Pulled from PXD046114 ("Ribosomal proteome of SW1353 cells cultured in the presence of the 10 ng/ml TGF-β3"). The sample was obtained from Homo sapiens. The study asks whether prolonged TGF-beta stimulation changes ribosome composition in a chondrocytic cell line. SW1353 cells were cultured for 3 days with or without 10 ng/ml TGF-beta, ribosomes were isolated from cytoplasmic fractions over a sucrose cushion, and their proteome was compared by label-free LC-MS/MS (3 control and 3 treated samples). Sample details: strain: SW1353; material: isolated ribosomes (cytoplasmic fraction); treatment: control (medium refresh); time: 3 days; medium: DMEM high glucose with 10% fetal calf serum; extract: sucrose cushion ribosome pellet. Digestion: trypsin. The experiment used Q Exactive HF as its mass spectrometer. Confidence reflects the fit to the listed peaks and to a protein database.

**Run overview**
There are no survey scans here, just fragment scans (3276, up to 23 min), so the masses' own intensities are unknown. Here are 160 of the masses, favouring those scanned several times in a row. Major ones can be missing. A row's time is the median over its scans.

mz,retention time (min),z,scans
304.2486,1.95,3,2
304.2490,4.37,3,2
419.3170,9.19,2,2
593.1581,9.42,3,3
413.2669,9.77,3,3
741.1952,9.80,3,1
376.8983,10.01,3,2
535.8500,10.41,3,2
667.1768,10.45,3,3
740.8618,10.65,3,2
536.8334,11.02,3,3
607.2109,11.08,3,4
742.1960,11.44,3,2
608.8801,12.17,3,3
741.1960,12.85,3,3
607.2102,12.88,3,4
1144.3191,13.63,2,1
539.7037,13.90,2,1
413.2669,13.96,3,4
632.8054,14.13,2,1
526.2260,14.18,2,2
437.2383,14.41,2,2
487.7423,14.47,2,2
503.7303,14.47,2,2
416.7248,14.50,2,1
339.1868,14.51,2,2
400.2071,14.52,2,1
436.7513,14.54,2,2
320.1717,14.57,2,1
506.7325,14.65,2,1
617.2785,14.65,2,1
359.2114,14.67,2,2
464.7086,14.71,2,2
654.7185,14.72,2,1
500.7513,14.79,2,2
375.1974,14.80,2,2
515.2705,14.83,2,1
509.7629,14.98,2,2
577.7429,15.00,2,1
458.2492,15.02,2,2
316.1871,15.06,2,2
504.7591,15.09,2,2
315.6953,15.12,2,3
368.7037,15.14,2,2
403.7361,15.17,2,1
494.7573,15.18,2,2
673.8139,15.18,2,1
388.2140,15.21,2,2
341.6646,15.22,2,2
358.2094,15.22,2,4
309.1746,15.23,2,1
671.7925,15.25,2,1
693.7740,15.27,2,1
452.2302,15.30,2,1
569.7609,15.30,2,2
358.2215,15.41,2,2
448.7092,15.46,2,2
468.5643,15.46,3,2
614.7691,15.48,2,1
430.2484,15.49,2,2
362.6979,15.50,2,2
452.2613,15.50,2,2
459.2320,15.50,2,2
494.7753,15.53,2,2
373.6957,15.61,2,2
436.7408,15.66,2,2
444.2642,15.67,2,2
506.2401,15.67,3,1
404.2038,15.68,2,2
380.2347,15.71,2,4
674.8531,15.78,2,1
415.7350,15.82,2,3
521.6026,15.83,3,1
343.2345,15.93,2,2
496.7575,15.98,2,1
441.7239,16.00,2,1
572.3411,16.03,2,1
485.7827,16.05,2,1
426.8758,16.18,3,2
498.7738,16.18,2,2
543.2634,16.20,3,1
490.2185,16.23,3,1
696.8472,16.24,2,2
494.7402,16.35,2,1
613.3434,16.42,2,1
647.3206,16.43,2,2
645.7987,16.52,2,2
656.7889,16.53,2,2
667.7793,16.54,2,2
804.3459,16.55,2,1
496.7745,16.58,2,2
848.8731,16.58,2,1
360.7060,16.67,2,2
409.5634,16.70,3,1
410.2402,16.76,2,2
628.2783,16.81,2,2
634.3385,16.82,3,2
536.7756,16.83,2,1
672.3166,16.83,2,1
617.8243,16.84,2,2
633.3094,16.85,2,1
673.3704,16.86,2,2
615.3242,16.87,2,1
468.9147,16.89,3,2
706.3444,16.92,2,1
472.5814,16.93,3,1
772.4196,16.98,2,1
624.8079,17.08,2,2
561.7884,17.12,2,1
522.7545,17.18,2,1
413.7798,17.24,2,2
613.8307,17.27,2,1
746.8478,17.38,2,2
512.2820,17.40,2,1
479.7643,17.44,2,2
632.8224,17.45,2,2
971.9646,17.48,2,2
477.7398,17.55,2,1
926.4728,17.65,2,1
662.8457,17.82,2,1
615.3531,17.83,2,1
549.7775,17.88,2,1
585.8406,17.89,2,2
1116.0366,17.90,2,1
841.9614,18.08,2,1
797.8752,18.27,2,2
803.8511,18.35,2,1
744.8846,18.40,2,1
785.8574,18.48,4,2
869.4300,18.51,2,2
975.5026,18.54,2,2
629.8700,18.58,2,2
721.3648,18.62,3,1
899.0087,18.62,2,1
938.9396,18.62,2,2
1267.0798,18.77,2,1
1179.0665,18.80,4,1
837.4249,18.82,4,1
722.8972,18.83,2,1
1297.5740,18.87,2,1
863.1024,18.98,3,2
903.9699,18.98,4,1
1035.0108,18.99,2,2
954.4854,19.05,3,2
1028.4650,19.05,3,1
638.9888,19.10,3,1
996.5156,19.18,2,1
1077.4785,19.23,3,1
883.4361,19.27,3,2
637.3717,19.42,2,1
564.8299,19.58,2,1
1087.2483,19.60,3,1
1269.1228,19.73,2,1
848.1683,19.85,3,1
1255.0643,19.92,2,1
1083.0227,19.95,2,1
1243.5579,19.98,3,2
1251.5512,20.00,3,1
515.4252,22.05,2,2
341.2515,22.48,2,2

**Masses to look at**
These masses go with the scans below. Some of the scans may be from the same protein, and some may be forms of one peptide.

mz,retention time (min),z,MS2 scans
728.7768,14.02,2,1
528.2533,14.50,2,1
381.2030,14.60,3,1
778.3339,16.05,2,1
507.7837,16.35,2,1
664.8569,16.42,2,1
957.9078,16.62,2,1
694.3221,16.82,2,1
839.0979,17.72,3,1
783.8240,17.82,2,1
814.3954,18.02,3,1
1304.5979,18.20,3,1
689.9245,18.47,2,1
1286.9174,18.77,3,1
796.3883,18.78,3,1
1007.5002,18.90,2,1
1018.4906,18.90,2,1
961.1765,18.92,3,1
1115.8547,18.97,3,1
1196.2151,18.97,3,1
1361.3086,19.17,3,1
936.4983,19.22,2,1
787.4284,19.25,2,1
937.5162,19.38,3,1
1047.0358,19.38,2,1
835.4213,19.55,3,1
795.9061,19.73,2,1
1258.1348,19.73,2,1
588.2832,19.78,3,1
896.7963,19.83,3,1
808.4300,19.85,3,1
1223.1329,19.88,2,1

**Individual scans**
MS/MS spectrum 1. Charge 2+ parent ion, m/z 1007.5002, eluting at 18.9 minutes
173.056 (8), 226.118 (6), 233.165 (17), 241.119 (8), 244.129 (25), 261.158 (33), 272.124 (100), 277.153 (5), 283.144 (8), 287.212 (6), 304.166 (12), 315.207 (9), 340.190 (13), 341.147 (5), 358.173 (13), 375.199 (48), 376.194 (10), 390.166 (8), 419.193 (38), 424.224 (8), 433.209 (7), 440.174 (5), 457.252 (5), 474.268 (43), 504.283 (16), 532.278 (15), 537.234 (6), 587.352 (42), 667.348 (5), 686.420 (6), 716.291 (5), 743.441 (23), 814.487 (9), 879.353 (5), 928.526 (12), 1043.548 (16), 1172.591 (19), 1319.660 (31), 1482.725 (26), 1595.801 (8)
Fragment assignments: {"261.16": "y2 +NK", "375.20": "y3 +N", "474.27": "y4 +V", "587.35": "y5 +I", "686.42": "y6 +V", "743.44": "y7 +G", "928.53": "y9 +NA", "1043.55": "y10 +D", "1172.59": "y11 +E", "1319.66": "y12 +F", "1482.73": "y13 +Y", "1595.80": "y14 +L", "173.06": "b2 +DG", "272.12": "b3 +V", "419.19": "b4 +F", "532.28": "b5 +L", "358.17": "y3-NH3", "244.13": "a3", "504.28": "a5", "277.15": "LY internal", "304.17": "GVF internal", "424.22": "FLY internal"}
Peptide: DGVFLYFEDNAGVIVNNK
Confidence: near certain, 99%
Source protein: Large ribosomal subunit protein uL14 (RPL23, P62829)

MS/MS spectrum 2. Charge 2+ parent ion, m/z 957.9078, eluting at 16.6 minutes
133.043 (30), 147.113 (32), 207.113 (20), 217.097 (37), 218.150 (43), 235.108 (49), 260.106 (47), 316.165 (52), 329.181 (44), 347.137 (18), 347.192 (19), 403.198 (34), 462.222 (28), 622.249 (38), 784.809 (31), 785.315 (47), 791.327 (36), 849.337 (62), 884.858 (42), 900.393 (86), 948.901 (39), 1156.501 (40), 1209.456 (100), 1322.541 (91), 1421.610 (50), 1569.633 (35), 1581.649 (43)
Fragment assignments: {"147.11": "y1 +K", "218.15": "y2 +A", "347.19": "y3 +E", "462.22": "y4 +D", "622.25": "y5 +C[+57.0215]", "1209.46": "y10", "1322.54": "y11 +L", "1421.61": "y12 +V", "1581.65": "y13 +C[+57.0215]", "791.33": "y13 2+", "235.11": "b2 +FS", "900.39": "b8", "1156.50": "b10 +QQ", "784.81": "b13 2+ +HC[+57.0215]D", "849.34": "b14 2+ +E", "884.86": "b15 2+ +A", "329.18": "y3-H2O", "217.10": "b2-H2O", "316.17": "b3-H2O", "207.11": "a2", "948.90": "parent-H2O 2+", "260.11": "VC[+57.0215] internal", "347.14": "SVC[+57.0215] internal", "133.04": "immonium C(cam)", "785.32": "b13 2+ iso1"}
Peptide: FSVC[+57.0215]VLGDQQHC[+57.0215]DEAK plus a sodium ion in place of a proton (+21.982 Da), site not determined
Confidence: very likely, 90%
Source protein: Large ribosomal subunit protein uL1 (RPL10A, P62906)

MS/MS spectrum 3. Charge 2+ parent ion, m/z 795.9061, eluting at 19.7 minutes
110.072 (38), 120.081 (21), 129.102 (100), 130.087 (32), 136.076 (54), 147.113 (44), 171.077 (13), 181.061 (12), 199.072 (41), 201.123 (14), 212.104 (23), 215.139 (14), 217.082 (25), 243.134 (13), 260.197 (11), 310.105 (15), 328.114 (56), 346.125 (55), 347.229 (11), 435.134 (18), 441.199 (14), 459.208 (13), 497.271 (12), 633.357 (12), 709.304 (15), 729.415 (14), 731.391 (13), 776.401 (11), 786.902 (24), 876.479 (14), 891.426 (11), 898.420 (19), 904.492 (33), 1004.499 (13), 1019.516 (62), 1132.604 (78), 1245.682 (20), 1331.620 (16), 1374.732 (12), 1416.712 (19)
Fragment assignments: {"147.11": "y1 +K", "260.20": "y2 +L", "347.23": "y3 +S", "1019.52": "y9", "1132.60": "y10 +I", "1245.68": "y11 +I", "1374.73": "y12 +E", "731.39": "y13 2+ +S", "217.08": "b2 +ES", "346.13": "b3 +E", "459.21": "b4 +I", "709.30": "b6 +ID[+21.9819]", "1331.62": "b12", "129.10": "y1-H2O", "130.09": "y1-NH3", "199.07": "b2-H2O", "328.11": "b3-H2O", "441.20": "b4-H2O", "786.90": "parent-H2O 2+", "201.12": "SL internal", "215.14": "EI-CO internal", "243.13": "EI internal", "120.08": "immonium F"}
Peptide: ESEIIDFFLGASLK with a sodium ion in place of a proton (+21.982 Da) (unlocalised)
Confidence: very likely, 90%
Source protein: Small ribosomal subunit protein uS5 (RPS2, P15880)

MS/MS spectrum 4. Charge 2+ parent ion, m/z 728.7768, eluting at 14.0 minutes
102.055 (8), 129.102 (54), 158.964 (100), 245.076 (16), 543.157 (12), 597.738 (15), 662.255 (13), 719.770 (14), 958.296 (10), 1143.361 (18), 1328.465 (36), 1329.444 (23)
Fragment assignments: {"543.16": "y4", "958.30": "y9", "1143.36": "y12 +GGA", "1328.47": "y14 +GQ", "597.74": "b13 2+", "662.26": "b14 2+ +E", "245.08": "y2-H2O", "719.77": "parent-H2O 2+", "102.06": "immonium E"}
Peptide: KGQGGAGAGDDEEED with a sodium ion in place of a proton (+21.982 Da); the site is not settled
Confidence: toss-up, 40%
Source protein: Small ribosomal subunit protein uS4 (RPS9, P46781), if the peptide is right

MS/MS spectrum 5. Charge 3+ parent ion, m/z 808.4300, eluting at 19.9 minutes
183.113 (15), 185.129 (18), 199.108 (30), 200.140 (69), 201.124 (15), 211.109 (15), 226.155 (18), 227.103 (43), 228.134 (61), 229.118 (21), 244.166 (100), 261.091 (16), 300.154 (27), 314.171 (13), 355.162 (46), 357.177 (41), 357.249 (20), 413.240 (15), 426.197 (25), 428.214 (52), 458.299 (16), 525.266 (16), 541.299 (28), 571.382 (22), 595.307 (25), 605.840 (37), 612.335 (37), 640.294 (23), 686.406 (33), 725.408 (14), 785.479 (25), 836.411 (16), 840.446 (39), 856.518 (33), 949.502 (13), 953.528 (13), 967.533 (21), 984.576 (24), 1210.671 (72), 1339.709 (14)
Fragment assignments: {"244.17": "y2 +PK", "357.25": "y3 +L", "458.30": "y4 +T", "571.38": "y5 +L", "686.41": "y6 +D", "785.48": "y7 +V", "856.52": "y8 +A", "984.58": "y9 +Q", "1210.67": "y11 +PE", "605.84": "y11 2+", "1339.71": "y12 +E", "228.13": "b2 +NL", "357.18": "b3 +E", "428.21": "b4 +A", "541.30": "b5 +L", "612.34": "b6 +A", "840.45": "b8 +LD", "953.53": "b9 +L", "226.16": "y2-H2O", "211.11": "b2-NH3", "595.31": "b6-NH3", "200.14": "a2", "185.13": "AL internal", "199.11": "EP-CO internal", "201.12": "LD-CO internal", "227.10": "EP internal", "229.12": "LD internal", "261.09": "ME internal", "300.15": "ALD internal", "314.17": "LEA internal", "355.16": "PEQ internal", "413.24": "LALD internal", "426.20": "PEQA internal", "525.27": "PEQAV internal", "640.29": "PEQAVD internal"}
Peptide: NLEALALDLMEPEQAVDLTLPK
Confidence: near certain, 99%
Source protein: X-ray repair cross-complementing protein 6 (XRCC6, P12956)

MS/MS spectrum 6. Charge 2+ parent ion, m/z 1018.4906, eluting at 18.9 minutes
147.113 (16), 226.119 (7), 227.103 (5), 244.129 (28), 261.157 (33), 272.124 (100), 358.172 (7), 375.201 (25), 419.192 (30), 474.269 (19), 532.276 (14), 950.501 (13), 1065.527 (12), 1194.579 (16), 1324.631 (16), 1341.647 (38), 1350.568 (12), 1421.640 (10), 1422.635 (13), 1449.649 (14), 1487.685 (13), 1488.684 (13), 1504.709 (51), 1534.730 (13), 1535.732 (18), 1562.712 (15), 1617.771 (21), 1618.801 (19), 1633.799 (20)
Relative to scan 1, the neutral mass is about 21.98 Da heavier. The peaks in common include scan 1's b3, b4, b5, y2, y3 and y4. Moved by the same mass: scan 1's y10 to 1065.53, y11 to 1194.58, y12 to 1341.65, y13 to 1504.71, y14 to 1617.77.
Fragment assignments: {"147.11": "y1 +K", "261.16": "y2 +N", "375.20": "y3 +N", "474.27": "y4 +V", "1065.53": "y10", "1194.58": "y11 +E", "1341.65": "y12 +F", "1504.71": "y13 +Y", "1617.77": "y14 +L", "272.12": "b3 +DGV", "419.19": "b4 +F", "532.28": "b5 +L", "1350.57": "b12", "1449.65": "b13 +V", "1562.71": "b14 +I", "358.17": "y3-NH3", "1324.63": "y12-NH3", "1487.69": "y13-NH3", "244.13": "a3", "1421.64": "a13", "1534.73": "a14", "1422.64": "a13 iso1", "1488.68": "y13-NH3 iso1", "1535.73": "a14 iso1"}
Peptide: DGVFLYFEDNAGVIVNNK and a sodium ion in place of a proton (+21.982 Da), position not fixed by the fragments
Confidence: very likely, 90%
Source protein: Large ribosomal subunit protein uL14 (RPL23, P62829)

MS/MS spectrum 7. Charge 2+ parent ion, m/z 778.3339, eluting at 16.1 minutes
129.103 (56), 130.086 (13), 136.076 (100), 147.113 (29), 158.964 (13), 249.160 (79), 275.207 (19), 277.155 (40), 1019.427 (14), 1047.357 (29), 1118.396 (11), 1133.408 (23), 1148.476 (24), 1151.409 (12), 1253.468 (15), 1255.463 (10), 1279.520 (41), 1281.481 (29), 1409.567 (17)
Fragment assignments: {"147.11": "y1 +K", "275.21": "y2 +K", "1019.43": "y8", "1148.48": "y9 +E", "1279.52": "y10 +M", "277.16": "b2 +YL", "1047.36": "b8", "1118.40": "b9 +A", "1281.48": "b10 +Y", "1409.57": "b11 +K", "129.10": "y1-H2O", "130.09": "y1-NH3", "249.16": "a2", "1253.47": "a10", "136.08": "immonium Y"}
Peptide: YLMEEDEDAYKK and a sodium ion in place of a proton (+21.982 Da), position not fixed by the fragments
Confidence: very likely, 90%
Source protein: Large ribosomal subunit protein uL18 (RPL5, P46777)

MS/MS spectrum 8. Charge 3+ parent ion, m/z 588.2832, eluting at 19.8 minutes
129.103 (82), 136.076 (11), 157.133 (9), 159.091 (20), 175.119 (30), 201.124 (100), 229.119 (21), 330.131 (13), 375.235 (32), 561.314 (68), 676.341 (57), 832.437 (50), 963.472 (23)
Fragment assignments: {"175.12": "y1 +R", "375.24": "y3 +SL", "561.31": "y4 +W", "676.34": "y5 +D", "832.44": "y7 +GV", "963.47": "y8 +M", "229.12": "b2 +DL", "201.12": "a2", "330.13": "EEA internal", "159.09": "immonium W"}
Peptide: DLEEALEMGVDWSLR
Confidence: near certain, 99%
Source protein: RNA-splicing ligase RtcB homolog (RTCB, Q9Y3I0)

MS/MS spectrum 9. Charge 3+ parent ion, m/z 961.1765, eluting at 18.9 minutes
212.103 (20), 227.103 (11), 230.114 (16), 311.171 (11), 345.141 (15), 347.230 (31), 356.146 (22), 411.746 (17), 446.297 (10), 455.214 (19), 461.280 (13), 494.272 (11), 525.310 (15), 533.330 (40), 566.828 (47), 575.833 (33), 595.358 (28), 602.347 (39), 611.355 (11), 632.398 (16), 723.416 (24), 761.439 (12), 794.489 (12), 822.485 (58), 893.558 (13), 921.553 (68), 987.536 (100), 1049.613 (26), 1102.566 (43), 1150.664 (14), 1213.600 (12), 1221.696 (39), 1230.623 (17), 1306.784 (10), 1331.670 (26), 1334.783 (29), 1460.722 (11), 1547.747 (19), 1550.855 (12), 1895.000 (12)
Fragment assignments: {"347.23": "y3 +TVK", "446.30": "y4 +V", "533.33": "y5 +S", "632.40": "y6 +V", "761.44": "y7 +E", "987.54": "y9 +PE", "494.27": "y9 2+", "1102.57": "y10 +D", "1230.62": "y11 +Q", "1331.67": "y12 +T", "1460.72": "y13 +E", "1547.75": "y14 +S", "595.36": "b5", "723.42": "b6 +Q", "822.49": "b7 +V", "411.75": "b7 2+", "921.55": "b8 +V", "461.28": "b8 2+", "1049.61": "b9 +Q", "525.31": "b9 2+", "1150.66": "b10 +T", "575.83": "b10 2+", "1221.70": "b11 +A", "611.36": "b11 2+", "1334.78": "b12 +L", "1550.86": "b14 +SE", "1895.00": "b17 +TQD", "1213.60": "y11-NH3", "566.83": "b10-H2O 2+", "602.35": "b11-H2O 2+", "794.49": "a7", "893.56": "a8", "1306.78": "a12", "212.10": "QT-H2O internal", "227.10": "PE internal", "230.11": "QT internal", "345.14": "TQD internal", "356.15": "PEE internal", "455.21": "PEEV internal"}
Peptide: RPLIDQVVQTALSETQDPEEVSVTVK
Confidence: near certain, 99%
Source protein: Clathrin heavy chain 1 (CLTC, Q00610)

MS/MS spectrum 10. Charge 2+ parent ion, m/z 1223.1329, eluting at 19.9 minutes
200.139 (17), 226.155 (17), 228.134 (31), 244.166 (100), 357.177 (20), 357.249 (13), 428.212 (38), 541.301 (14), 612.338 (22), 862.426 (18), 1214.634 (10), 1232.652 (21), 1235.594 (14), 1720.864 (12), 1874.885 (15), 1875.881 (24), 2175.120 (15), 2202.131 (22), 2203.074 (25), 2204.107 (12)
Against scan 5, the neutral mass is about 21.98 Da heavier. The peaks in common include that scan's b2, b3, b4, b5, b6, y2 and y3. Shifted by that mass: that scan's b8 to 862.43.
Fragment assignments: {"244.17": "y2 +PK", "357.25": "y3 +L", "1720.86": "y15", "228.13": "b2 +NL", "357.18": "b3 +E", "428.21": "b4 +A", "541.30": "b5 +L", "612.34": "b6 +A", "862.43": "b8 +LD[+21.9819]", "1235.59": "b11 +LME", "1874.89": "b17", "2202.13": "b20 +LTL", "226.16": "y2-H2O", "200.14": "a2", "1214.63": "parent-NH3 2+", "1875.88": "b17 iso1"}
Peptide: NLEALALDLMEPEQAVDLTLPK plus a sodium ion in place of a proton (+21.982 Da), site not determined
Confidence: very likely, 90%
Source protein: X-ray repair cross-complementing protein 6 (XRCC6, P12956)

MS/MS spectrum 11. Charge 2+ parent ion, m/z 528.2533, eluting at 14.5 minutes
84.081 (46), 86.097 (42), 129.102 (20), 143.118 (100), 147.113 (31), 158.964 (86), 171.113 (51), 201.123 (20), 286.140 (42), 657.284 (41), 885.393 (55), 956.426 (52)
Fragment assignments: {"147.11": "y1 +K", "657.28": "y6", "885.39": "y8 +DI", "956.43": "y9 +A", "171.11": "b2 +VA", "286.14": "b3 +D", "129.10": "y1-H2O", "143.12": "a2", "201.12": "IS internal", "84.08": "immonium K-NH3", "86.10": "immonium L/I"}
Peptide: VADISGDTQK plus a sodium ion in place of a proton (+21.982 Da), site not determined
Confidence: very likely, 90%
Source protein: Staphylococcal nuclease domain-containing protein 1 (SND1, Q7KZF4)

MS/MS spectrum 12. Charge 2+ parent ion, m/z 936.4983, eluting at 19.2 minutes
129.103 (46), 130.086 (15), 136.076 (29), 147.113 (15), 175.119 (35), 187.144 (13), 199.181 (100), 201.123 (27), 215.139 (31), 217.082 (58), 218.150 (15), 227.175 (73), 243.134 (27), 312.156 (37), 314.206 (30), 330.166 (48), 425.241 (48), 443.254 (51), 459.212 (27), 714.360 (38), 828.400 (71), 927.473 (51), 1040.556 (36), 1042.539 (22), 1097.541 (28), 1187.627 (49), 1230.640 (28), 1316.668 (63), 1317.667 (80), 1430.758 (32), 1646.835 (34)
Fragment assignments: {"147.11": "y1 +K", "218.15": "y2 +A", "714.36": "y6", "828.40": "y7 +N", "927.47": "y8 +V", "1040.56": "y9 +L", "1187.63": "y10 +F", "1316.67": "y11 +E", "227.18": "b2 +LL", "314.21": "b3 +S", "443.25": "b4 +E", "129.10": "y1-H2O", "130.09": "y1-NH3", "201.12": "y2-NH3", "425.24": "b4-H2O", "199.18": "a2", "215.14": "EI-CO internal", "217.08": "SE internal", "243.13": "EI internal", "312.16": "LSE-H2O internal", "330.17": "LSE internal", "459.21": "SEIE internal", "1317.67": "y11 iso1"}
Peptide: LLSEIEFLVNHMDLAK
Confidence: near certain, 99%
Source protein: Exocyst complex component 1 (EXOC1, Q9NV70)

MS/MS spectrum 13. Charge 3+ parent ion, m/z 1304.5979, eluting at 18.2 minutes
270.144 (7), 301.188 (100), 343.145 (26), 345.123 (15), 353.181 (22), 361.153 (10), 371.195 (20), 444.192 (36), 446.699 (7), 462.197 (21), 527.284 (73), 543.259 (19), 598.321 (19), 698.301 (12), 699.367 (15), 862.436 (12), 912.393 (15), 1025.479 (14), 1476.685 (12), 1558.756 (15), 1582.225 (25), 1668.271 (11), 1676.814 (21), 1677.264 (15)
Fragment assignments: {"301.19": "y3 +PGK", "527.28": "y5 +PE", "598.32": "y6 +A", "699.37": "y7 +T", "862.44": "y8 +Y", "1025.48": "y9 +Y", "1558.76": "y14", "1582.23": "y29 2+", "361.15": "b3 +VTC[+57.0215]", "462.20": "b4 +T", "343.15": "b3-H2O", "444.19": "b4-H2O", "543.26": "b5-H2O", "270.14": "TAP internal", "371.20": "GAEL internal"}
Peptide: VTC[+57.0215]TVSTPDGAELDVDVVENHDGTFDIYYTAPEPGK
Confidence: very likely, 90%
Source protein: Filamin-C (FLNC, Q14315)

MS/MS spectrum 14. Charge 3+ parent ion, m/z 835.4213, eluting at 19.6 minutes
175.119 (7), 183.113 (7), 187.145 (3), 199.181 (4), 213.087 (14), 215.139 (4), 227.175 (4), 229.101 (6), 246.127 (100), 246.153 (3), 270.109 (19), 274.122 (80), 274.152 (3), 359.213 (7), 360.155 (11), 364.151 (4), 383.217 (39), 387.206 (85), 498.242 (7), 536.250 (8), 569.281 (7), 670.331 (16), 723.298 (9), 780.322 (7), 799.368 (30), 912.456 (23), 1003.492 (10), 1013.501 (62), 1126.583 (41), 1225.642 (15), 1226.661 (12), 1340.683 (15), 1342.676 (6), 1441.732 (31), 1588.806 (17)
Fragment assignments: {"175.12": "y1 +R", "246.15": "y2 +A", "383.22": "y3 +H", "498.24": "y4 +D", "569.28": "y5 +A", "670.33": "y6 +T", "799.37": "y7 +E", "912.46": "y8 +I", "1013.50": "y9 +T", "1126.58": "y10 +I", "1225.64": "y11 +V", "1340.68": "y12 +D", "1441.73": "y13 +T", "1588.81": "y14 +F", "274.12": "b2 +C[+57.0215]L", "387.21": "b3 +L", "246.13": "a2", "359.21": "a3", "187.15": "IT-CO internal", "199.18": "LL-CO internal", "213.09": "PD internal", "215.14": "IT internal", "227.18": "LL internal", "270.11": "GPD internal", "360.16": "PDF internal", "364.15": "FTD internal", "723.30": "PDFFTD internal"}
Peptide: C[+57.0215]LLLGPDFFTDVITIETADHAR
Confidence: near certain, 99%
Source protein: Major vault protein (MVP, Q14764)

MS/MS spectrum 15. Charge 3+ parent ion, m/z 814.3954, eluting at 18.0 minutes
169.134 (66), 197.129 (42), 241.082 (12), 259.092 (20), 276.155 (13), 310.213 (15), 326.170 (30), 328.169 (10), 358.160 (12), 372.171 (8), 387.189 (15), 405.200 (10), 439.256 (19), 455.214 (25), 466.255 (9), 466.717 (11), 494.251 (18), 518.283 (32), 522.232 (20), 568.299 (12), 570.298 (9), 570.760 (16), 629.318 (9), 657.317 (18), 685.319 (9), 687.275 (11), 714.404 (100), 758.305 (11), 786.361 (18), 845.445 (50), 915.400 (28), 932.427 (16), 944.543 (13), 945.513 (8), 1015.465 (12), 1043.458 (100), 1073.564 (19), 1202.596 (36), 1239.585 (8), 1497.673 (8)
Fragment assignments: {"276.16": "y2 +EK", "405.20": "y3 +E", "518.28": "y4 +L", "714.40": "y6 +PV", "845.45": "y7 +M", "1073.56": "y9 +EV", "1202.60": "y10 +E", "494.25": "b4", "657.32": "b5 +Y", "786.36": "b6 +E", "915.40": "b7 +E", "1043.46": "b8 +Q", "522.23": "b8 2+", "570.76": "b9 2+ +P", "1239.59": "b10 +V", "1497.67": "b12 +EE", "387.19": "y3-H2O", "466.26": "a4", "629.32": "a5", "1015.47": "a8", "169.13": "PV-CO internal", "197.13": "PV internal", "241.08": "EE-H2O internal", "259.09": "EE internal", "310.21": "PVL internal", "326.17": "PVE internal", "328.17": "VMP internal", "358.16": "VEE internal", "439.26": "PVLE internal", "455.21": "PVEE internal", "568.30": "PVLEE internal", "685.32": "PVEEVM internal"}
Peptide: VWAHYEEQPVEEVMPVLEEK
Confidence: near certain, 99%
Source protein: Staphylococcal nuclease domain-containing protein 1 (SND1, Q7KZF4)

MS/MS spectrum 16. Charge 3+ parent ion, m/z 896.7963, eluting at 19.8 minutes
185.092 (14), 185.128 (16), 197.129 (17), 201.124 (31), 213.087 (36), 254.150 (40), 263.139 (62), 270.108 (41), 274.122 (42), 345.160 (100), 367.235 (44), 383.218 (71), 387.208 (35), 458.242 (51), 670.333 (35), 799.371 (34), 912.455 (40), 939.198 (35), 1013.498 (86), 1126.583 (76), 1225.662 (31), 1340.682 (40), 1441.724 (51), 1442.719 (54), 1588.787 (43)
Against scan 14, this peptide measures about 184.12 Da heavier. Shared peaks include scan 14's y7, y8, y9, y10, y11, y12, y13 and y14. Shifted by that mass: that scan's b2 to 458.24 (b4 here).
Fragment assignments: {"383.22": "y3 +HAR", "670.33": "y6 +TAD", "799.37": "y7 +E", "912.46": "y8 +I", "1013.50": "y9 +T", "1126.58": "y10 +I", "1225.66": "y11 +V", "1340.68": "y12 +D", "1441.72": "y13 +T", "1588.79": "y14 +F", "185.13": "b2 +AL", "345.16": "b3 +C[+57.0215]", "458.24": "b4 +L", "185.09": "PD-CO internal", "213.09": "PD internal", "270.11": "GPD internal", "274.12": "LC[+57.0215] internal", "387.21": "LC[+57.0215]L internal", "1442.72": "y13 iso1"}
Peptide: ALC[+57.0215]LLLGPDFFTDVITIETADHAR
Confidence: near certain, 99%
Source protein: Major vault protein (MVP, Q14764)

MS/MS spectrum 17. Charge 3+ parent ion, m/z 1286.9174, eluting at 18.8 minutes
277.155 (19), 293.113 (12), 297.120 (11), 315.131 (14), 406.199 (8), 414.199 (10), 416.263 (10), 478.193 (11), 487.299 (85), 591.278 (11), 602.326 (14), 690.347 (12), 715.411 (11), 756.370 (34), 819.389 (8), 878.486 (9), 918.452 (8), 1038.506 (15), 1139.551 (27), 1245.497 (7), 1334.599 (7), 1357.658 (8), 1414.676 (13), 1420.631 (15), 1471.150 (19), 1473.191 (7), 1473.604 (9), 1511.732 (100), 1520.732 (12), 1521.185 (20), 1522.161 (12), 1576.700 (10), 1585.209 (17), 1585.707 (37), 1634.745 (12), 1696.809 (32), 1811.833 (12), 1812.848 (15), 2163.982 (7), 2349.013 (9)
Fragment assignments: {"416.26": "y4", "487.30": "y5 +A", "602.33": "y6 +D", "715.41": "y7 +L", "1038.51": "y9 +C[+57.0215]Y", "1139.55": "y10 +T", "1357.66": "y12 +AF", "1414.68": "y13 +G", "1511.73": "y14 +P", "756.37": "y14 2+", "1696.81": "y16 +GQ", "1811.83": "y17 +D", "1334.60": "y24 2+", "1420.63": "y26 2+ +GD", "1471.15": "y27 2+ +T", "1585.21": "y29 2+ +EV", "1634.75": "y30 2+ +V", "277.16": "b2 +IY", "406.20": "b3 +E", "591.28": "b5 +GQ", "690.35": "b6 +V", "819.39": "b7 +E", "918.45": "b8 +V", "1576.70": "y29-NH3 2+", "293.11": "YE internal", "297.12": "EGQ-H2O internal", "315.13": "EGQ internal", "414.20": "EGQV internal", "478.19": "YEGQ internal", "1585.71": "y29 2+ iso1", "1812.85": "y17 iso1"}
Peptide: IYEGQVEVTGDEYNVESIDGQPGAFTC[+57.0215]YLDAGLAR plus a sodium ion in place of a proton (+21.982 Da), site not determined
Confidence: very likely, 90%
Source protein: Large ribosomal subunit protein uL18 (RPL5, P46777)

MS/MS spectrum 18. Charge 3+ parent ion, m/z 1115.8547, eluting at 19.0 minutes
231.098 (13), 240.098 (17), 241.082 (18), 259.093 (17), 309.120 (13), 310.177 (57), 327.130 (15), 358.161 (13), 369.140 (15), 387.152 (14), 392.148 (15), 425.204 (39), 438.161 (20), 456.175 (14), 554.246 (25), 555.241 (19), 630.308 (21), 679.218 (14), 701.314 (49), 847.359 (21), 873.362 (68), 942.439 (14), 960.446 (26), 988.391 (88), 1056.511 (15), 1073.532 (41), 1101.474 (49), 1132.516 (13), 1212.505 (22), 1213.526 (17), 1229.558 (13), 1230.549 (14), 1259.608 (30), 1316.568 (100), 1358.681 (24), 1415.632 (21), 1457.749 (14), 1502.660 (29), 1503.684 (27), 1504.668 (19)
Fragment assignments: {"310.18": "y2 +YK", "425.20": "y3 +D", "554.25": "y4 +E", "701.31": "y5 +F", "873.36": "y7 +GD", "988.39": "y8 +D", "1101.47": "y9 +I", "1316.57": "y11 +SQ", "1415.63": "y12 +V", "1502.66": "y13 +S", "960.45": "b8", "1073.53": "b9 +L", "1259.61": "b10 +W", "1358.68": "b11 +V", "1457.75": "b12 +V", "1212.51": "y10-NH3", "942.44": "b8-H2O", "1056.51": "b9-NH3", "231.10": "TE internal", "241.08": "EE-H2O internal", "259.09": "EE internal", "358.16": "VEE internal", "369.14": "EEQ-H2O internal", "387.15": "EEQ internal", "392.15": "DFE internal"}
Peptide: LITETNC[+57.0215]QLWVVEEQSVSQIDGDFEDYK
Confidence: near certain, 99%
Source protein: ATP-binding cassette sub-family F member 1 (ABCF1, Q8NE71)

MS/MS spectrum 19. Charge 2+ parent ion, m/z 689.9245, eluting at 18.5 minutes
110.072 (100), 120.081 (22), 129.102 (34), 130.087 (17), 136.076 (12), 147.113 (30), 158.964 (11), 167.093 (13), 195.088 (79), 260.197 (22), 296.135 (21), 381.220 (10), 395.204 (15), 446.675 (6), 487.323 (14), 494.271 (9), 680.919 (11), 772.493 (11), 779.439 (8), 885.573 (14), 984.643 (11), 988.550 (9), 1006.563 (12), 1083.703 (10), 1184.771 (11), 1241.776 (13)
Fragment assignments: {"147.11": "y1 +K", "260.20": "y2 +L", "487.32": "y5 +GGI", "772.49": "y8 +TAL", "885.57": "y9 +L", "984.64": "y10 +V", "1083.70": "y11 +V", "1184.77": "y12 +T", "1241.78": "y13 +G", "195.09": "b2 +HG", "296.14": "b3 +T", "395.20": "b4 +V", "494.27": "b5 +V", "779.44": "b8 +LTA", "1006.56": "b11 +LGG", "129.10": "y1-H2O", "130.09": "y1-NH3", "381.22": "b8-H2O 2+", "988.55": "b11-H2O", "167.09": "a2", "680.92": "parent-H2O 2+", "110.07": "immonium H"}
Peptide: HGTVVLTALGGILK
Confidence: near certain, 99%
Source protein: Myoglobin (MB, P68082, Equus caballus), a common contaminant

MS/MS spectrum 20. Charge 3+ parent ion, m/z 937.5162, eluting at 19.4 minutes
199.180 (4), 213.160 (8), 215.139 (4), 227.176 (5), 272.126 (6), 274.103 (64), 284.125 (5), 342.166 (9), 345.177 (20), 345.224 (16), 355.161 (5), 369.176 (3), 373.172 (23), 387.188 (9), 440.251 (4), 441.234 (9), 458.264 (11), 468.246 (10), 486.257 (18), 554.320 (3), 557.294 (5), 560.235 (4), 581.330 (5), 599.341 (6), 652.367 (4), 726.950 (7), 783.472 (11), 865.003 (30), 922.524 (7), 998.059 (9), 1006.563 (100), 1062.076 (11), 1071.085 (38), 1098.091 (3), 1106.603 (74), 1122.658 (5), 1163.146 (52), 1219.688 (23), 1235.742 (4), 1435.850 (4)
Fragment assignments: {"345.22": "y3 +GLR", "783.47": "y7", "726.95": "y13 2+", "865.00": "y15 2+ +FE", "922.52": "y16 2+ +D", "1006.56": "y18 2+ +PA", "1071.09": "y19 2+ +E", "1106.60": "y20 2+ +A", "1163.15": "y21 2+ +L", "1219.69": "y22 2+ +L", "274.10": "b3 +TGD", "373.17": "b4 +V", "486.26": "b5 +L", "599.34": "b6 +L", "1122.66": "y10-NH3", "1235.74": "y11-NH3", "998.06": "y18-NH3 2+", "1062.08": "y19-H2O 2+", "1098.09": "y20-NH3 2+", "355.16": "b4-H2O", "468.25": "b5-H2O", "581.33": "b6-H2O", "652.37": "b7-H2O", "345.18": "a4", "458.26": "a5", "199.18": "LL-CO internal", "213.16": "VL internal", "227.18": "LL internal", "272.13": "GDV internal", "284.13": "PAD internal", "369.18": "AEPA internal", "560.24": "PADFE internal"}
Peptide: TGDVLLAEPADFESLLLSRPVLEGLR
Confidence: very likely, 90%
Source protein: Probable ATP-dependent RNA helicase DDX20 (DDX20, Q9UHI6)

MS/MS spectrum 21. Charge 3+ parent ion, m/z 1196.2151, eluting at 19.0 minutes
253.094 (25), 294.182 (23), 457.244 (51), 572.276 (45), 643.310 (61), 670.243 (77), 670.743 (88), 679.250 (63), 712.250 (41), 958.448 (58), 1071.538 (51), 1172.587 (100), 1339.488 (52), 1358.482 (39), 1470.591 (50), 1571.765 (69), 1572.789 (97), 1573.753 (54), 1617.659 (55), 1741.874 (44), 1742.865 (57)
Fragment assignments: none made
Peptide: no peptide assigned

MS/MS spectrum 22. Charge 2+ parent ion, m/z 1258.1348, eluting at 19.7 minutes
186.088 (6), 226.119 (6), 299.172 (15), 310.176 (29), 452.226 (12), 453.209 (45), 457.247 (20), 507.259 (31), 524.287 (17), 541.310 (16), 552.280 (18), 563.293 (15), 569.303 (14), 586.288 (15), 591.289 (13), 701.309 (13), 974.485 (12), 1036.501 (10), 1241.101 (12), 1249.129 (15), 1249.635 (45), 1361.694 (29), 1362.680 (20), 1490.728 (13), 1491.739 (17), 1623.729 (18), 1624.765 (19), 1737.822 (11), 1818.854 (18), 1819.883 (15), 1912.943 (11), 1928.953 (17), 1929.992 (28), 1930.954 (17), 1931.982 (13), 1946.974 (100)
Fragment assignments: {"310.18": "y2 +YK", "457.25": "y3 +F", "586.29": "y4 +E", "701.31": "y5 +D", "1623.73": "y13", "1946.97": "y16 +PIL", "186.09": "b2 +QG", "299.17": "b3 +L", "569.30": "b6 +NGV", "1929.99": "b18", "1928.95": "y16-H2O", "452.23": "b5-H2O", "453.21": "b5-NH3", "552.28": "b6-NH3", "1912.94": "b18-NH3", "541.31": "a6", "1249.13": "parent-H2O 2+", "1249.64": "parent-NH3 2+"}
Peptide: QGLNGVPILSEEELSLLDEFYK with a sodium ion in place of a proton (+21.982 Da); the site is not settled
Confidence: toss-up, 40%
Source protein: Caprin-1 (CAPRIN1, Q14444), if the peptide is right

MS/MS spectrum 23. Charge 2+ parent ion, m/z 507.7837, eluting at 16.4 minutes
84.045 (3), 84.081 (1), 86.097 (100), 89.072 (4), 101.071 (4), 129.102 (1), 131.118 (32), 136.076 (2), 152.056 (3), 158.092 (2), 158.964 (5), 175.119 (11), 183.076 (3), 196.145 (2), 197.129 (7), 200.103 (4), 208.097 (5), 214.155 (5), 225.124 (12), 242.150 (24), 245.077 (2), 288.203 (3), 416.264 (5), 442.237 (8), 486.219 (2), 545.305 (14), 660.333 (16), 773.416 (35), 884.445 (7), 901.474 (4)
Fragment assignments: {"175.12": "y1 +R", "288.20": "y2 +L", "416.26": "y3 +Q", "545.31": "y4 +E", "660.33": "y5 +D", "773.42": "y6 +I", "901.47": "y7 +Q", "242.15": "b2 +LQ", "158.09": "y1-NH3", "884.45": "y7-NH3", "442.24": "y7-H2O 2+", "225.12": "b2-NH3", "214.16": "a2", "245.08": "DE internal", "486.22": "QIDE internal", "84.05": "immonium E-H2O", "86.10": "immonium L/I", "101.07": "immonium Q"}
Peptide: LQIDEQLR
Confidence: near certain, 99%
Source protein: RNA-binding protein FXR1 (FXR1, P51114) (or a close relative)

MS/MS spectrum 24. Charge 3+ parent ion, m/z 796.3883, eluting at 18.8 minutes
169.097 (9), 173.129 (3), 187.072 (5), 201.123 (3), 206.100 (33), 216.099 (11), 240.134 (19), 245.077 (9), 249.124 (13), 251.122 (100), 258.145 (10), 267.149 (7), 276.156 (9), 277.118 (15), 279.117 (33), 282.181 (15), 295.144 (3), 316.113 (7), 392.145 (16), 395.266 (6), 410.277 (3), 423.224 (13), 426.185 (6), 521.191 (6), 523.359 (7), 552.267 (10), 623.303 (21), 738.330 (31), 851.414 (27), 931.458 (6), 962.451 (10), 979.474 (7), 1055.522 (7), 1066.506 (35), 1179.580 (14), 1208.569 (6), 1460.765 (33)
Fragment assignments: {"276.16": "y2 +EK", "423.22": "y3 +F", "552.27": "y4 +E", "623.30": "y5 +A", "738.33": "y6 +D", "851.41": "y7 +I", "979.47": "y8 +Q", "1066.51": "y9 +S", "1179.58": "y10 +L", "1460.77": "y13 +PAL", "279.12": "b2 +MF", "426.19": "b3 +F", "1208.57": "b10", "258.15": "y2-H2O", "962.45": "y8-NH3", "251.12": "a2", "169.10": "PA internal", "173.13": "LS-CO internal", "187.07": "DA internal", "201.12": "LS internal", "216.10": "SQ internal", "245.08": "ED internal", "249.12": "FE-CO internal", "267.15": "FF-CO internal", "277.12": "FE internal", "282.18": "PAL internal", "295.14": "FF internal", "316.11": "DAE internal", "392.15": "FED internal", "395.27": "PALL internal", "410.28": "KPAL internal", "521.19": "FEDE internal"}
Peptide: MFFEDEKPALLSQIDAEFEK
Confidence: near certain, 99%
Source protein: Cytoskeleton-associated protein 5 (CKAP5, Q14008)

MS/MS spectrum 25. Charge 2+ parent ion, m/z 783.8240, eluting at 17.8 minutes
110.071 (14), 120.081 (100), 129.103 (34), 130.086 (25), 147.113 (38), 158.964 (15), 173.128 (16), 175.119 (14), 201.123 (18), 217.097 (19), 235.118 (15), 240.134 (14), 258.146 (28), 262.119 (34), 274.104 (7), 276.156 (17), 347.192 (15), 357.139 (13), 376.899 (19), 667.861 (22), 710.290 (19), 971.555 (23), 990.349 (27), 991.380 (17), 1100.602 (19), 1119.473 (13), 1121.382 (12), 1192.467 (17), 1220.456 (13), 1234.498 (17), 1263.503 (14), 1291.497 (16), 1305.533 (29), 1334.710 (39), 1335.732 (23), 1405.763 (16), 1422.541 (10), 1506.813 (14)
Fragment assignments: {"147.11": "y1 +K", "276.16": "y2 +E", "347.19": "y3 +A", "1119.47": "y9", "1234.50": "y10 +D", "1305.53": "y11 +A", "710.29": "y12 2+ +N", "262.12": "b2 +FN", "990.35": "b8", "1121.38": "b9 +M", "1220.46": "b10 +V", "1291.50": "b11 +A", "129.10": "y1-H2O", "130.09": "y1-NH3", "258.15": "y2-H2O", "1192.47": "a10", "1263.50": "a11", "120.08": "immonium F"}
Peptide: FNADEFEDMVAEK plus a sodium ion in place of a proton (+21.982 Da), site not determined
Confidence: very likely, 90%
Source protein: Large ribosomal subunit protein uL16 (RPL10, P27635)

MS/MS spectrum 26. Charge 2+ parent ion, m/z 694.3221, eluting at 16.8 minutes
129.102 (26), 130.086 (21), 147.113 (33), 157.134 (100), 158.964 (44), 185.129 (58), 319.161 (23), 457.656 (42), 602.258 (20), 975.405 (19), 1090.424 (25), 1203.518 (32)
Fragment assignments: {"147.11": "y1 +K", "319.16": "y3 +GD", "975.41": "y8", "1090.42": "y9 +D", "1203.52": "y10 +L", "602.26": "y10 2+", "185.13": "b2 +AL", "129.10": "y1-H2O", "130.09": "y1-NH3", "157.13": "a2"}
Peptide: ALLDFEDKDGDK, carrying a sodium ion in place of a proton (+21.982 Da) at an undetermined site
Confidence: toss-up, 40%
Source protein: Major vault protein (MVP, Q14764), if the peptide is right

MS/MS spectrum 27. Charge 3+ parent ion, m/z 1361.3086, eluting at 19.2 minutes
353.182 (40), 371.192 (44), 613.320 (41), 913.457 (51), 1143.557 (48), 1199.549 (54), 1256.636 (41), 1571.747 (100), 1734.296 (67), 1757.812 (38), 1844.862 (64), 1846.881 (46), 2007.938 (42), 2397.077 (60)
Fragment assignments: {"913.46": "y7", "1143.56": "y9 +TE", "1256.64": "y10 +L", "1571.75": "y13 +GEE", "1757.81": "y14 +W", "1844.86": "y15 +S", "2007.94": "y16 +Y", "2397.08": "y19 +PEY", "613.32": "b6", "371.19": "GALE internal"}
Peptide: LGALEEPDMTGQLVDLPEYYSWGEELTETQHMIQR as its M+3 isotope
Confidence: likely, 70%
Other possibilities: LGALEEPDMTGQ[+0.9840]LVDLPEYYSWGEELTETQHMIQR as its M+2 isotope (long shot, 15%)
A deamidated peptide is hard to tell from a heavier isotope of the unmodified one.
Source protein: Superkiller complex protein 2 (SKIC2, Q15477)

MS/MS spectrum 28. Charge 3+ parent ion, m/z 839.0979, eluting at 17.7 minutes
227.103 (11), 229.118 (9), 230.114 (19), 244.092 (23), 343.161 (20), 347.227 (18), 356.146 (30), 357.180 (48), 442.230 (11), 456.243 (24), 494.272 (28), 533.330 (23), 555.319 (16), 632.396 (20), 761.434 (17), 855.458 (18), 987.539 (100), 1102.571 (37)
Relative to scan 9, this peptide measures about 366.24 Da lighter. The peaks in common include that scan's y3, y5, y6, y7, y9, y9 2+ and y10. Moved by the same mass: scan 9's b5 to 229.12 (b2 here), b6 to 357.18 (b3 here), b7 to 456.24 (b4 here), b8 to 555.32 (b5 here), b11 to 855.46 (b8 here).
Fragment assignments: {"347.23": "y3 +TVK", "533.33": "y5 +SV", "632.40": "y6 +V", "761.43": "y7 +E", "987.54": "y9 +PE", "494.27": "y9 2+", "1102.57": "y10 +D", "229.12": "b2 +ID", "357.18": "b3 +Q", "456.24": "b4 +V", "555.32": "b5 +V", "855.46": "b8 +QTA", "227.10": "PE internal", "230.11": "QT internal", "244.09": "DQ internal", "343.16": "DQV internal", "356.15": "PEE internal", "442.23": "DQVV internal"}
Peptide: IDQVVQTALSETQDPEEVSVTVK
Confidence: near certain, 99%
Source protein: Clathrin heavy chain 1 (CLTC, Q00610)

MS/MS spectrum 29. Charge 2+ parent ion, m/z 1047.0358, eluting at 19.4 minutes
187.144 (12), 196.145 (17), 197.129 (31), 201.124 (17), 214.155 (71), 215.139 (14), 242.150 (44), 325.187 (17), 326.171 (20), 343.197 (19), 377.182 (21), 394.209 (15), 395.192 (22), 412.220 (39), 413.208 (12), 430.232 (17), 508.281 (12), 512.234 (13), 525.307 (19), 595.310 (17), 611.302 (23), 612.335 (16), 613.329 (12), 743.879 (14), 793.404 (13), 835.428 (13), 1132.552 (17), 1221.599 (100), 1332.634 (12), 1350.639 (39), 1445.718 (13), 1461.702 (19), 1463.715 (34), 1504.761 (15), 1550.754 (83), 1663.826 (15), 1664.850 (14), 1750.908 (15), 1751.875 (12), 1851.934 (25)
Fragment assignments: {"1221.60": "y12", "1350.64": "y13 +E", "1463.72": "y14 +I", "1550.75": "y15 +S", "1663.83": "y16 +I", "1851.93": "y18 +TS", "242.15": "b2 +QI", "343.20": "b3 +T", "430.23": "b4 +S", "1504.76": "b14", "1332.63": "y13-H2O", "1445.72": "y14-H2O", "325.19": "b3-H2O", "326.17": "b3-NH3", "412.22": "b4-H2O", "413.21": "b4-NH3", "525.31": "b5-H2O", "612.34": "b6-H2O", "613.33": "b6-NH3", "214.16": "a2", "187.14": "IT-CO internal", "197.13": "IT-H2O internal", "201.12": "SI internal", "215.14": "IT internal"}
Peptide: QITSISIEPGVEVEVTIADA and a sodium ion in place of a proton (+21.982 Da), position not fixed by the fragments
Confidence: toss-up, 40%
Source protein: Small ribosomal subunit protein uS10 (RPS20, P60866), if the peptide is right

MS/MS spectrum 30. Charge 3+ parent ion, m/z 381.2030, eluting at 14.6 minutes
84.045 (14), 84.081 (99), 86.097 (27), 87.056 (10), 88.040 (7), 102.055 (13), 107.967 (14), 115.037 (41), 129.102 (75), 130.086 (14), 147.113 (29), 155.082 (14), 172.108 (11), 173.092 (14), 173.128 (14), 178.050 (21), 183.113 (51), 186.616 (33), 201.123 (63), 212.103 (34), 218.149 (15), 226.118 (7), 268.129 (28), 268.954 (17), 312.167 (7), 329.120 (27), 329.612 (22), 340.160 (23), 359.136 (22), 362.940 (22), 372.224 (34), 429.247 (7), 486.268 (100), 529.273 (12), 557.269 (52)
Fragment assignments: {"147.11": "y1 +K", "218.15": "y2 +A", "372.22": "y4 +PG", "186.62": "y4 2+", "429.25": "y5 +G", "486.27": "y6 +G", "557.27": "b7", "129.10": "y1-H2O", "130.09": "y1-NH3", "201.12": "y2-NH3", "529.27": "a7", "212.10": "GGP internal", "226.12": "PGA internal", "84.05": "immonium E-H2O", "84.08": "immonium K-NH3", "102.06": "immonium E"}
Peptide: KEAGGGGVGGPGAK
Confidence: very likely, 90%
Source protein: SERPINE1 mRNA-binding protein 1 (SERBP1, Q8NC51)

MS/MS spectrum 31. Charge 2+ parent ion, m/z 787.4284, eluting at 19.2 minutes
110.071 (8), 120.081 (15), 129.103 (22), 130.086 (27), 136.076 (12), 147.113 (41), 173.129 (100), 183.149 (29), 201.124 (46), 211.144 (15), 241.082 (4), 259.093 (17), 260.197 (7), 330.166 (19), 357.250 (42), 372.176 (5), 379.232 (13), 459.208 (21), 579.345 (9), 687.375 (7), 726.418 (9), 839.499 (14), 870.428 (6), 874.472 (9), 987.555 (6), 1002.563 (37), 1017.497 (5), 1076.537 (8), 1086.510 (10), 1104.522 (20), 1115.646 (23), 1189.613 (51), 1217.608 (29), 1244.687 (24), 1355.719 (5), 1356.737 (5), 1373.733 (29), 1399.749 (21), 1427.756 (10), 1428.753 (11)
Fragment assignments: none made
Peptide: none found

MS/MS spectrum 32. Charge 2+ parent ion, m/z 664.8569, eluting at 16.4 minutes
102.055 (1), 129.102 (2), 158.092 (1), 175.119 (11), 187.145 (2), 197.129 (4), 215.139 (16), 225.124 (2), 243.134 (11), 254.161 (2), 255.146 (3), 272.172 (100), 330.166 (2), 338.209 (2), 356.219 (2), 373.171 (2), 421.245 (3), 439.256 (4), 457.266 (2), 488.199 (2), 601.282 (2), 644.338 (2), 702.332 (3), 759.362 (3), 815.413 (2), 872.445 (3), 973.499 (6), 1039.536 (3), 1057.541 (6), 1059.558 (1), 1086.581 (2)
Fragment assignments: {"175.12": "y1 +R", "272.17": "y2 +P", "644.34": "y5 +EKD", "759.36": "y6 +D", "872.45": "y7 +L", "973.50": "y8 +T", "1086.58": "y9 +L", "243.13": "b2 +EL", "356.22": "b3 +L", "457.27": "b4 +T", "1057.54": "b9", "158.09": "y1-NH3", "254.16": "y2-H2O", "255.15": "y2-NH3", "225.12": "b2-H2O", "338.21": "b3-H2O", "439.26": "b4-H2O", "1039.54": "b9-H2O", "102.06": "a1", "215.14": "a2", "330.17": "TLD internal", "373.17": "DEK internal", "488.20": "DEKD internal"}
Peptide: ELLTLDEKDPR
Confidence: near certain, 99%
Source protein: Small ribosomal subunit protein uS4 (RPS9, P46781)

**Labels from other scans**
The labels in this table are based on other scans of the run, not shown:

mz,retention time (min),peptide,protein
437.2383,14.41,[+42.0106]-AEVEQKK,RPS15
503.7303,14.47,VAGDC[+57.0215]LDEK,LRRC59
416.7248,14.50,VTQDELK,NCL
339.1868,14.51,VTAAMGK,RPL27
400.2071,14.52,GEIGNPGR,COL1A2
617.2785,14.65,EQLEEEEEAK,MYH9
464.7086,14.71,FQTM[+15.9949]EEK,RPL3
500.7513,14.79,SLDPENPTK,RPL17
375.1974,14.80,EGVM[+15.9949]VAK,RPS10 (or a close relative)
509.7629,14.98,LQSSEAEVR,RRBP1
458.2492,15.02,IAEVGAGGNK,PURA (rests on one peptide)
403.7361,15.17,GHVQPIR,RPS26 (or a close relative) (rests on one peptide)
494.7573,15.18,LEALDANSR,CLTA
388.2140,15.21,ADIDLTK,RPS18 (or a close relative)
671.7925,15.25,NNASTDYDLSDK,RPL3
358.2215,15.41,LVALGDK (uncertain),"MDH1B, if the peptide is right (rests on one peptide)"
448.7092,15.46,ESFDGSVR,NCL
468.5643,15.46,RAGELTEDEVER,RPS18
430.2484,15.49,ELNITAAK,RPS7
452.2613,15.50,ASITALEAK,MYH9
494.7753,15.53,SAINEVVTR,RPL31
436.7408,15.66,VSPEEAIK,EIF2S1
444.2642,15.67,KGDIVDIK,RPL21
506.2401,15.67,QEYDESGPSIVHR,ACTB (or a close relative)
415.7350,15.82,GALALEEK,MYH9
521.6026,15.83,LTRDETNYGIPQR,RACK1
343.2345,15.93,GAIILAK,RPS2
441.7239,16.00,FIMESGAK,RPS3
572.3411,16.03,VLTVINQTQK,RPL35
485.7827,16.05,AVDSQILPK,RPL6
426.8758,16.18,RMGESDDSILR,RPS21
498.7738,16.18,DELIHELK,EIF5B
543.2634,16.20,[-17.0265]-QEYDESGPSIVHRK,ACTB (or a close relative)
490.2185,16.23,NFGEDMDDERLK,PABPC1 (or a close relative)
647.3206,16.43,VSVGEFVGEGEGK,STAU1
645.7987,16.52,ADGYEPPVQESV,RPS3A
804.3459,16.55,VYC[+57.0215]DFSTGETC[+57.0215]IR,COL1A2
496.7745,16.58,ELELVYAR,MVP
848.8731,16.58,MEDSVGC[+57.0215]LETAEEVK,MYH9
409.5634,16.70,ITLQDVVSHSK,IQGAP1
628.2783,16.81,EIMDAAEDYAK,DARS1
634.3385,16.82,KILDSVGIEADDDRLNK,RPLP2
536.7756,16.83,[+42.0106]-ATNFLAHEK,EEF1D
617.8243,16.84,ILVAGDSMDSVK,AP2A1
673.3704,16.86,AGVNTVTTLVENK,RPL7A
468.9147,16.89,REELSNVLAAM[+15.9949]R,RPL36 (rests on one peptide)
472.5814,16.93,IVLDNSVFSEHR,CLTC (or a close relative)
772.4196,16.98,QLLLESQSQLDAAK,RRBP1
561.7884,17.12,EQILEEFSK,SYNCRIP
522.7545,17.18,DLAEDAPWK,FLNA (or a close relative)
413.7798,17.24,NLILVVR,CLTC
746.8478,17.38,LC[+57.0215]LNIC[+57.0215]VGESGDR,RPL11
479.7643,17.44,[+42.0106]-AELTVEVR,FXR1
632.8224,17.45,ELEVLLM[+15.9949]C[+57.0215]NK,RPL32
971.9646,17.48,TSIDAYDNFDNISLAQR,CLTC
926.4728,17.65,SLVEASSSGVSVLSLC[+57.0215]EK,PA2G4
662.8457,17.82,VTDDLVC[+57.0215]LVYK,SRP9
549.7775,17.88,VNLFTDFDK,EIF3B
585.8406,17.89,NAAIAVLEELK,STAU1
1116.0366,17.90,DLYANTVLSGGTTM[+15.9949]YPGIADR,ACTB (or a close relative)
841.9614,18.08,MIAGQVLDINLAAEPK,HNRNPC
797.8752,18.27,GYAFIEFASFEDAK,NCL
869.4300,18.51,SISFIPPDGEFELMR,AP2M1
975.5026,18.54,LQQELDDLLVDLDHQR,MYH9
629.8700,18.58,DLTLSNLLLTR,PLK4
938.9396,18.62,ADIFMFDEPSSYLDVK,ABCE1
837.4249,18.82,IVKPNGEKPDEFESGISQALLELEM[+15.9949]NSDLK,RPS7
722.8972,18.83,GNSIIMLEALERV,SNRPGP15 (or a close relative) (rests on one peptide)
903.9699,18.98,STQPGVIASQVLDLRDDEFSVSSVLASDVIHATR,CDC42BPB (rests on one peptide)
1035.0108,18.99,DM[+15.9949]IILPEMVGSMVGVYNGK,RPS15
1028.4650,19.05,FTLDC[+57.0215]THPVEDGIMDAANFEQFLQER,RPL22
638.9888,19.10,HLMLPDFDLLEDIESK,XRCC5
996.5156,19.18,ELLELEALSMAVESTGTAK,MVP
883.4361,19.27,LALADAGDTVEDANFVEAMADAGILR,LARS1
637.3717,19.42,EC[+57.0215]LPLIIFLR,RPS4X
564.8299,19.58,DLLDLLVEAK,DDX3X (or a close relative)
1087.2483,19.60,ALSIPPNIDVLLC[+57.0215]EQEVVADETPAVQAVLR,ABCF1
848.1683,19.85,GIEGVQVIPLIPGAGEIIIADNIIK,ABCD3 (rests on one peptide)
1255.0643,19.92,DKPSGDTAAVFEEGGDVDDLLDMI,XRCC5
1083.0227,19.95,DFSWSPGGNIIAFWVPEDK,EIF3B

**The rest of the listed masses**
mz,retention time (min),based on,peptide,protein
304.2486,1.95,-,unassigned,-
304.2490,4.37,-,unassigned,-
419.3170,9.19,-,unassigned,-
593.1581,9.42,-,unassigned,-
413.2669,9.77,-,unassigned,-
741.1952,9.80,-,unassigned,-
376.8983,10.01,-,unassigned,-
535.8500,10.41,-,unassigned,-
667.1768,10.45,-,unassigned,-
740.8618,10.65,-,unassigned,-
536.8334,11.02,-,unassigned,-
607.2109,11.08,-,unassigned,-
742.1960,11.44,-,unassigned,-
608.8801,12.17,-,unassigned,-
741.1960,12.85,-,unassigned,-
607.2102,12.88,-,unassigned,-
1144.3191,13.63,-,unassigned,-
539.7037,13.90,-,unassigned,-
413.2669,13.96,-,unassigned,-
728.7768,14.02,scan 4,"KGQGGAGAGDDEEED, carrying a sodium ion in place of a proton (+21.982 Da) at an undetermined site (only a guess)","RPS9, if the peptide is right"
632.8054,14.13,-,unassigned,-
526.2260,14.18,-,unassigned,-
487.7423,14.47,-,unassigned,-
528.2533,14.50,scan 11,VADISGDTQK with a sodium ion in place of a proton (+21.982 Da); the site is not settled,SND1
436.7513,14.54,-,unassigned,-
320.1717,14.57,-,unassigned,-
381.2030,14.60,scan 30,KEAGGGGVGGPGAK,SERBP1
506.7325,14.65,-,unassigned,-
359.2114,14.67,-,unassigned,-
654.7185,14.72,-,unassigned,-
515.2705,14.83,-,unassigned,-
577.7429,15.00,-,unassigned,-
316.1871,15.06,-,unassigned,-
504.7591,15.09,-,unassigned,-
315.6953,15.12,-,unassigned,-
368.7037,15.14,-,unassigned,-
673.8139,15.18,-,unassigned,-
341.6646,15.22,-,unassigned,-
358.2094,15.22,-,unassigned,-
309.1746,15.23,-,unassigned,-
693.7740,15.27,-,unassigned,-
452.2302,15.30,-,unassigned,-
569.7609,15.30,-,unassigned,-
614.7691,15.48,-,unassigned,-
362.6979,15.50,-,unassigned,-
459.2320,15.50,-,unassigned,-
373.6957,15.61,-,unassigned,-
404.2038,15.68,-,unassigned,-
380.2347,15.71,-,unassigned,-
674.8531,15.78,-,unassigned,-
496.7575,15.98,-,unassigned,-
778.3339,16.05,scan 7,"YLMEEDEDAYKK plus a sodium ion in place of a proton (+21.982 Da), site not determined",RPL5
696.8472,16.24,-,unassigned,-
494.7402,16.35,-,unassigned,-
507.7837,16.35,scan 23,LQIDEQLR,FXR1 (or a close relative)
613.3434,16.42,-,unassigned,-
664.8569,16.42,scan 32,ELLTLDEKDPR,RPS9
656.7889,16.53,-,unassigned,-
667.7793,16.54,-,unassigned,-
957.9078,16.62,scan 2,"FSVC[+57.0215]VLGDQQHC[+57.0215]DEAK and a sodium ion in place of a proton (+21.982 Da), position not fixed by the fragments",RPL10A
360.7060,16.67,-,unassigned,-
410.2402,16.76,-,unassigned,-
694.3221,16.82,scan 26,"ALLDFEDKDGDK plus a sodium ion in place of a proton (+21.982 Da), site not determined (only a guess)","MVP, if the peptide is right"
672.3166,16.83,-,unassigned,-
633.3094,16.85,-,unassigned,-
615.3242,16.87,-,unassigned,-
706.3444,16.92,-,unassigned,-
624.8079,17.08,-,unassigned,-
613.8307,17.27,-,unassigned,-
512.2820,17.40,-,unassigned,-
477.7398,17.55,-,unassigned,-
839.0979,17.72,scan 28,IDQVVQTALSETQDPEEVSVTVK,CLTC
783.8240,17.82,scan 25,FNADEFEDMVAEK with a sodium ion in place of a proton (+21.982 Da) (unlocalised),RPL10
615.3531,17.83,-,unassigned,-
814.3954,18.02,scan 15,VWAHYEEQPVEEVMPVLEEK,SND1
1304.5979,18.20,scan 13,VTC[+57.0215]TVSTPDGAELDVDVVENHDGTFDIYYTAPEPGK,FLNC
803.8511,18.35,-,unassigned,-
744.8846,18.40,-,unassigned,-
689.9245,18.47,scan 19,HGTVVLTALGGILK,"MB of Equus caballus, a contaminant"
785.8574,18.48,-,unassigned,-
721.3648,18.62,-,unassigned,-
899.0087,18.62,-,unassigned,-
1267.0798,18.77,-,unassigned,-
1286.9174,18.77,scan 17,IYEGQVEVTGDEYNVESIDGQPGAFTC[+57.0215]YLDAGLAR with a sodium ion in place of a proton (+21.982 Da); the site is not settled,RPL5
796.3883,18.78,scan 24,MFFEDEKPALLSQIDAEFEK,CKAP5
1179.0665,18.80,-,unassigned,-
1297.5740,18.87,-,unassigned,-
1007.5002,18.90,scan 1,DGVFLYFEDNAGVIVNNK,RPL23
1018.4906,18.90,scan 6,DGVFLYFEDNAGVIVNNK + a sodium ion in place of a proton (+21.982 Da) (site open),RPL23
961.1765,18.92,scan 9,RPLIDQVVQTALSETQDPEEVSVTVK,CLTC
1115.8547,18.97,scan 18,LITETNC[+57.0215]QLWVVEEQSVSQIDGDFEDYK,ABCF1
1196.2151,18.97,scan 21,unassigned,-
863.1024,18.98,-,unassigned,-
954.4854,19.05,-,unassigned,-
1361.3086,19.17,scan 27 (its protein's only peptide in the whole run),LGALEEPDMTGQLVDLPEYYSWGEELTETQHMIQR as its M+3 isotope (uncertain),SKIC2 (rests on one peptide)
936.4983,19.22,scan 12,LLSEIEFLVNHMDLAK,EXOC1
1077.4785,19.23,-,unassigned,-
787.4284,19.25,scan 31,unassigned,-
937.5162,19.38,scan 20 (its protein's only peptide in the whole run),TGDVLLAEPADFESLLLSRPVLEGLR,DDX20 (rests on one peptide)
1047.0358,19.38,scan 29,QITSISIEPGVEVEVTIADA + a sodium ion in place of a proton (+21.982 Da) (site open) (only a guess),"RPS20, if the peptide is right"
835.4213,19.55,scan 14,C[+57.0215]LLLGPDFFTDVITIETADHAR,MVP
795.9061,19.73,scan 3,ESEIIDFFLGASLK with a sodium ion in place of a proton (+21.982 Da); the site is not settled,RPS2
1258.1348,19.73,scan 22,QGLNGVPILSEEELSLLDEFYK + a sodium ion in place of a proton (+21.982 Da) (site open) (only a guess),"CAPRIN1, if the peptide is right"
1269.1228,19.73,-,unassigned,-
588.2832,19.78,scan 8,DLEEALEMGVDWSLR,RTCB
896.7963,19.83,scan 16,ALC[+57.0215]LLLGPDFFTDVITIETADHAR,MVP
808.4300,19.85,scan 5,NLEALALDLMEPEQAVDLTLPK,XRCC6
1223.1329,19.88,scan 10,NLEALALDLMEPEQAVDLTLPK + a sodium ion in place of a proton (+21.982 Da) (site open),XRCC6
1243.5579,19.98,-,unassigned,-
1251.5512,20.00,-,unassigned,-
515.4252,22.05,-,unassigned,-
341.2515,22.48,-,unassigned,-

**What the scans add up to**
- Scans 7 and 17: 2 peptides of Large ribosomal subunit protein uL18 (RPL5, P46777). These scans cover residues 118-152 and 210-221 of its 297 residues.
- Scans 9 and 28: 2 peptides of Clathrin heavy chain 1 (CLTC, Q00610). These scans cover residues 968-993 of its 1675 residues.
- Scans 11 and 15: 2 peptides of Staphylococcal nuclease domain-containing protein 1 (SND1, Q7KZF4). These scans cover residues 504-513 and 657-676 of its 910 residues.
- Scans 14 and 16: 2 peptides of Major vault protein (MVP, Q14764). These scans cover residues 513-536 of its 893 residues. Scan 26 may belong here too.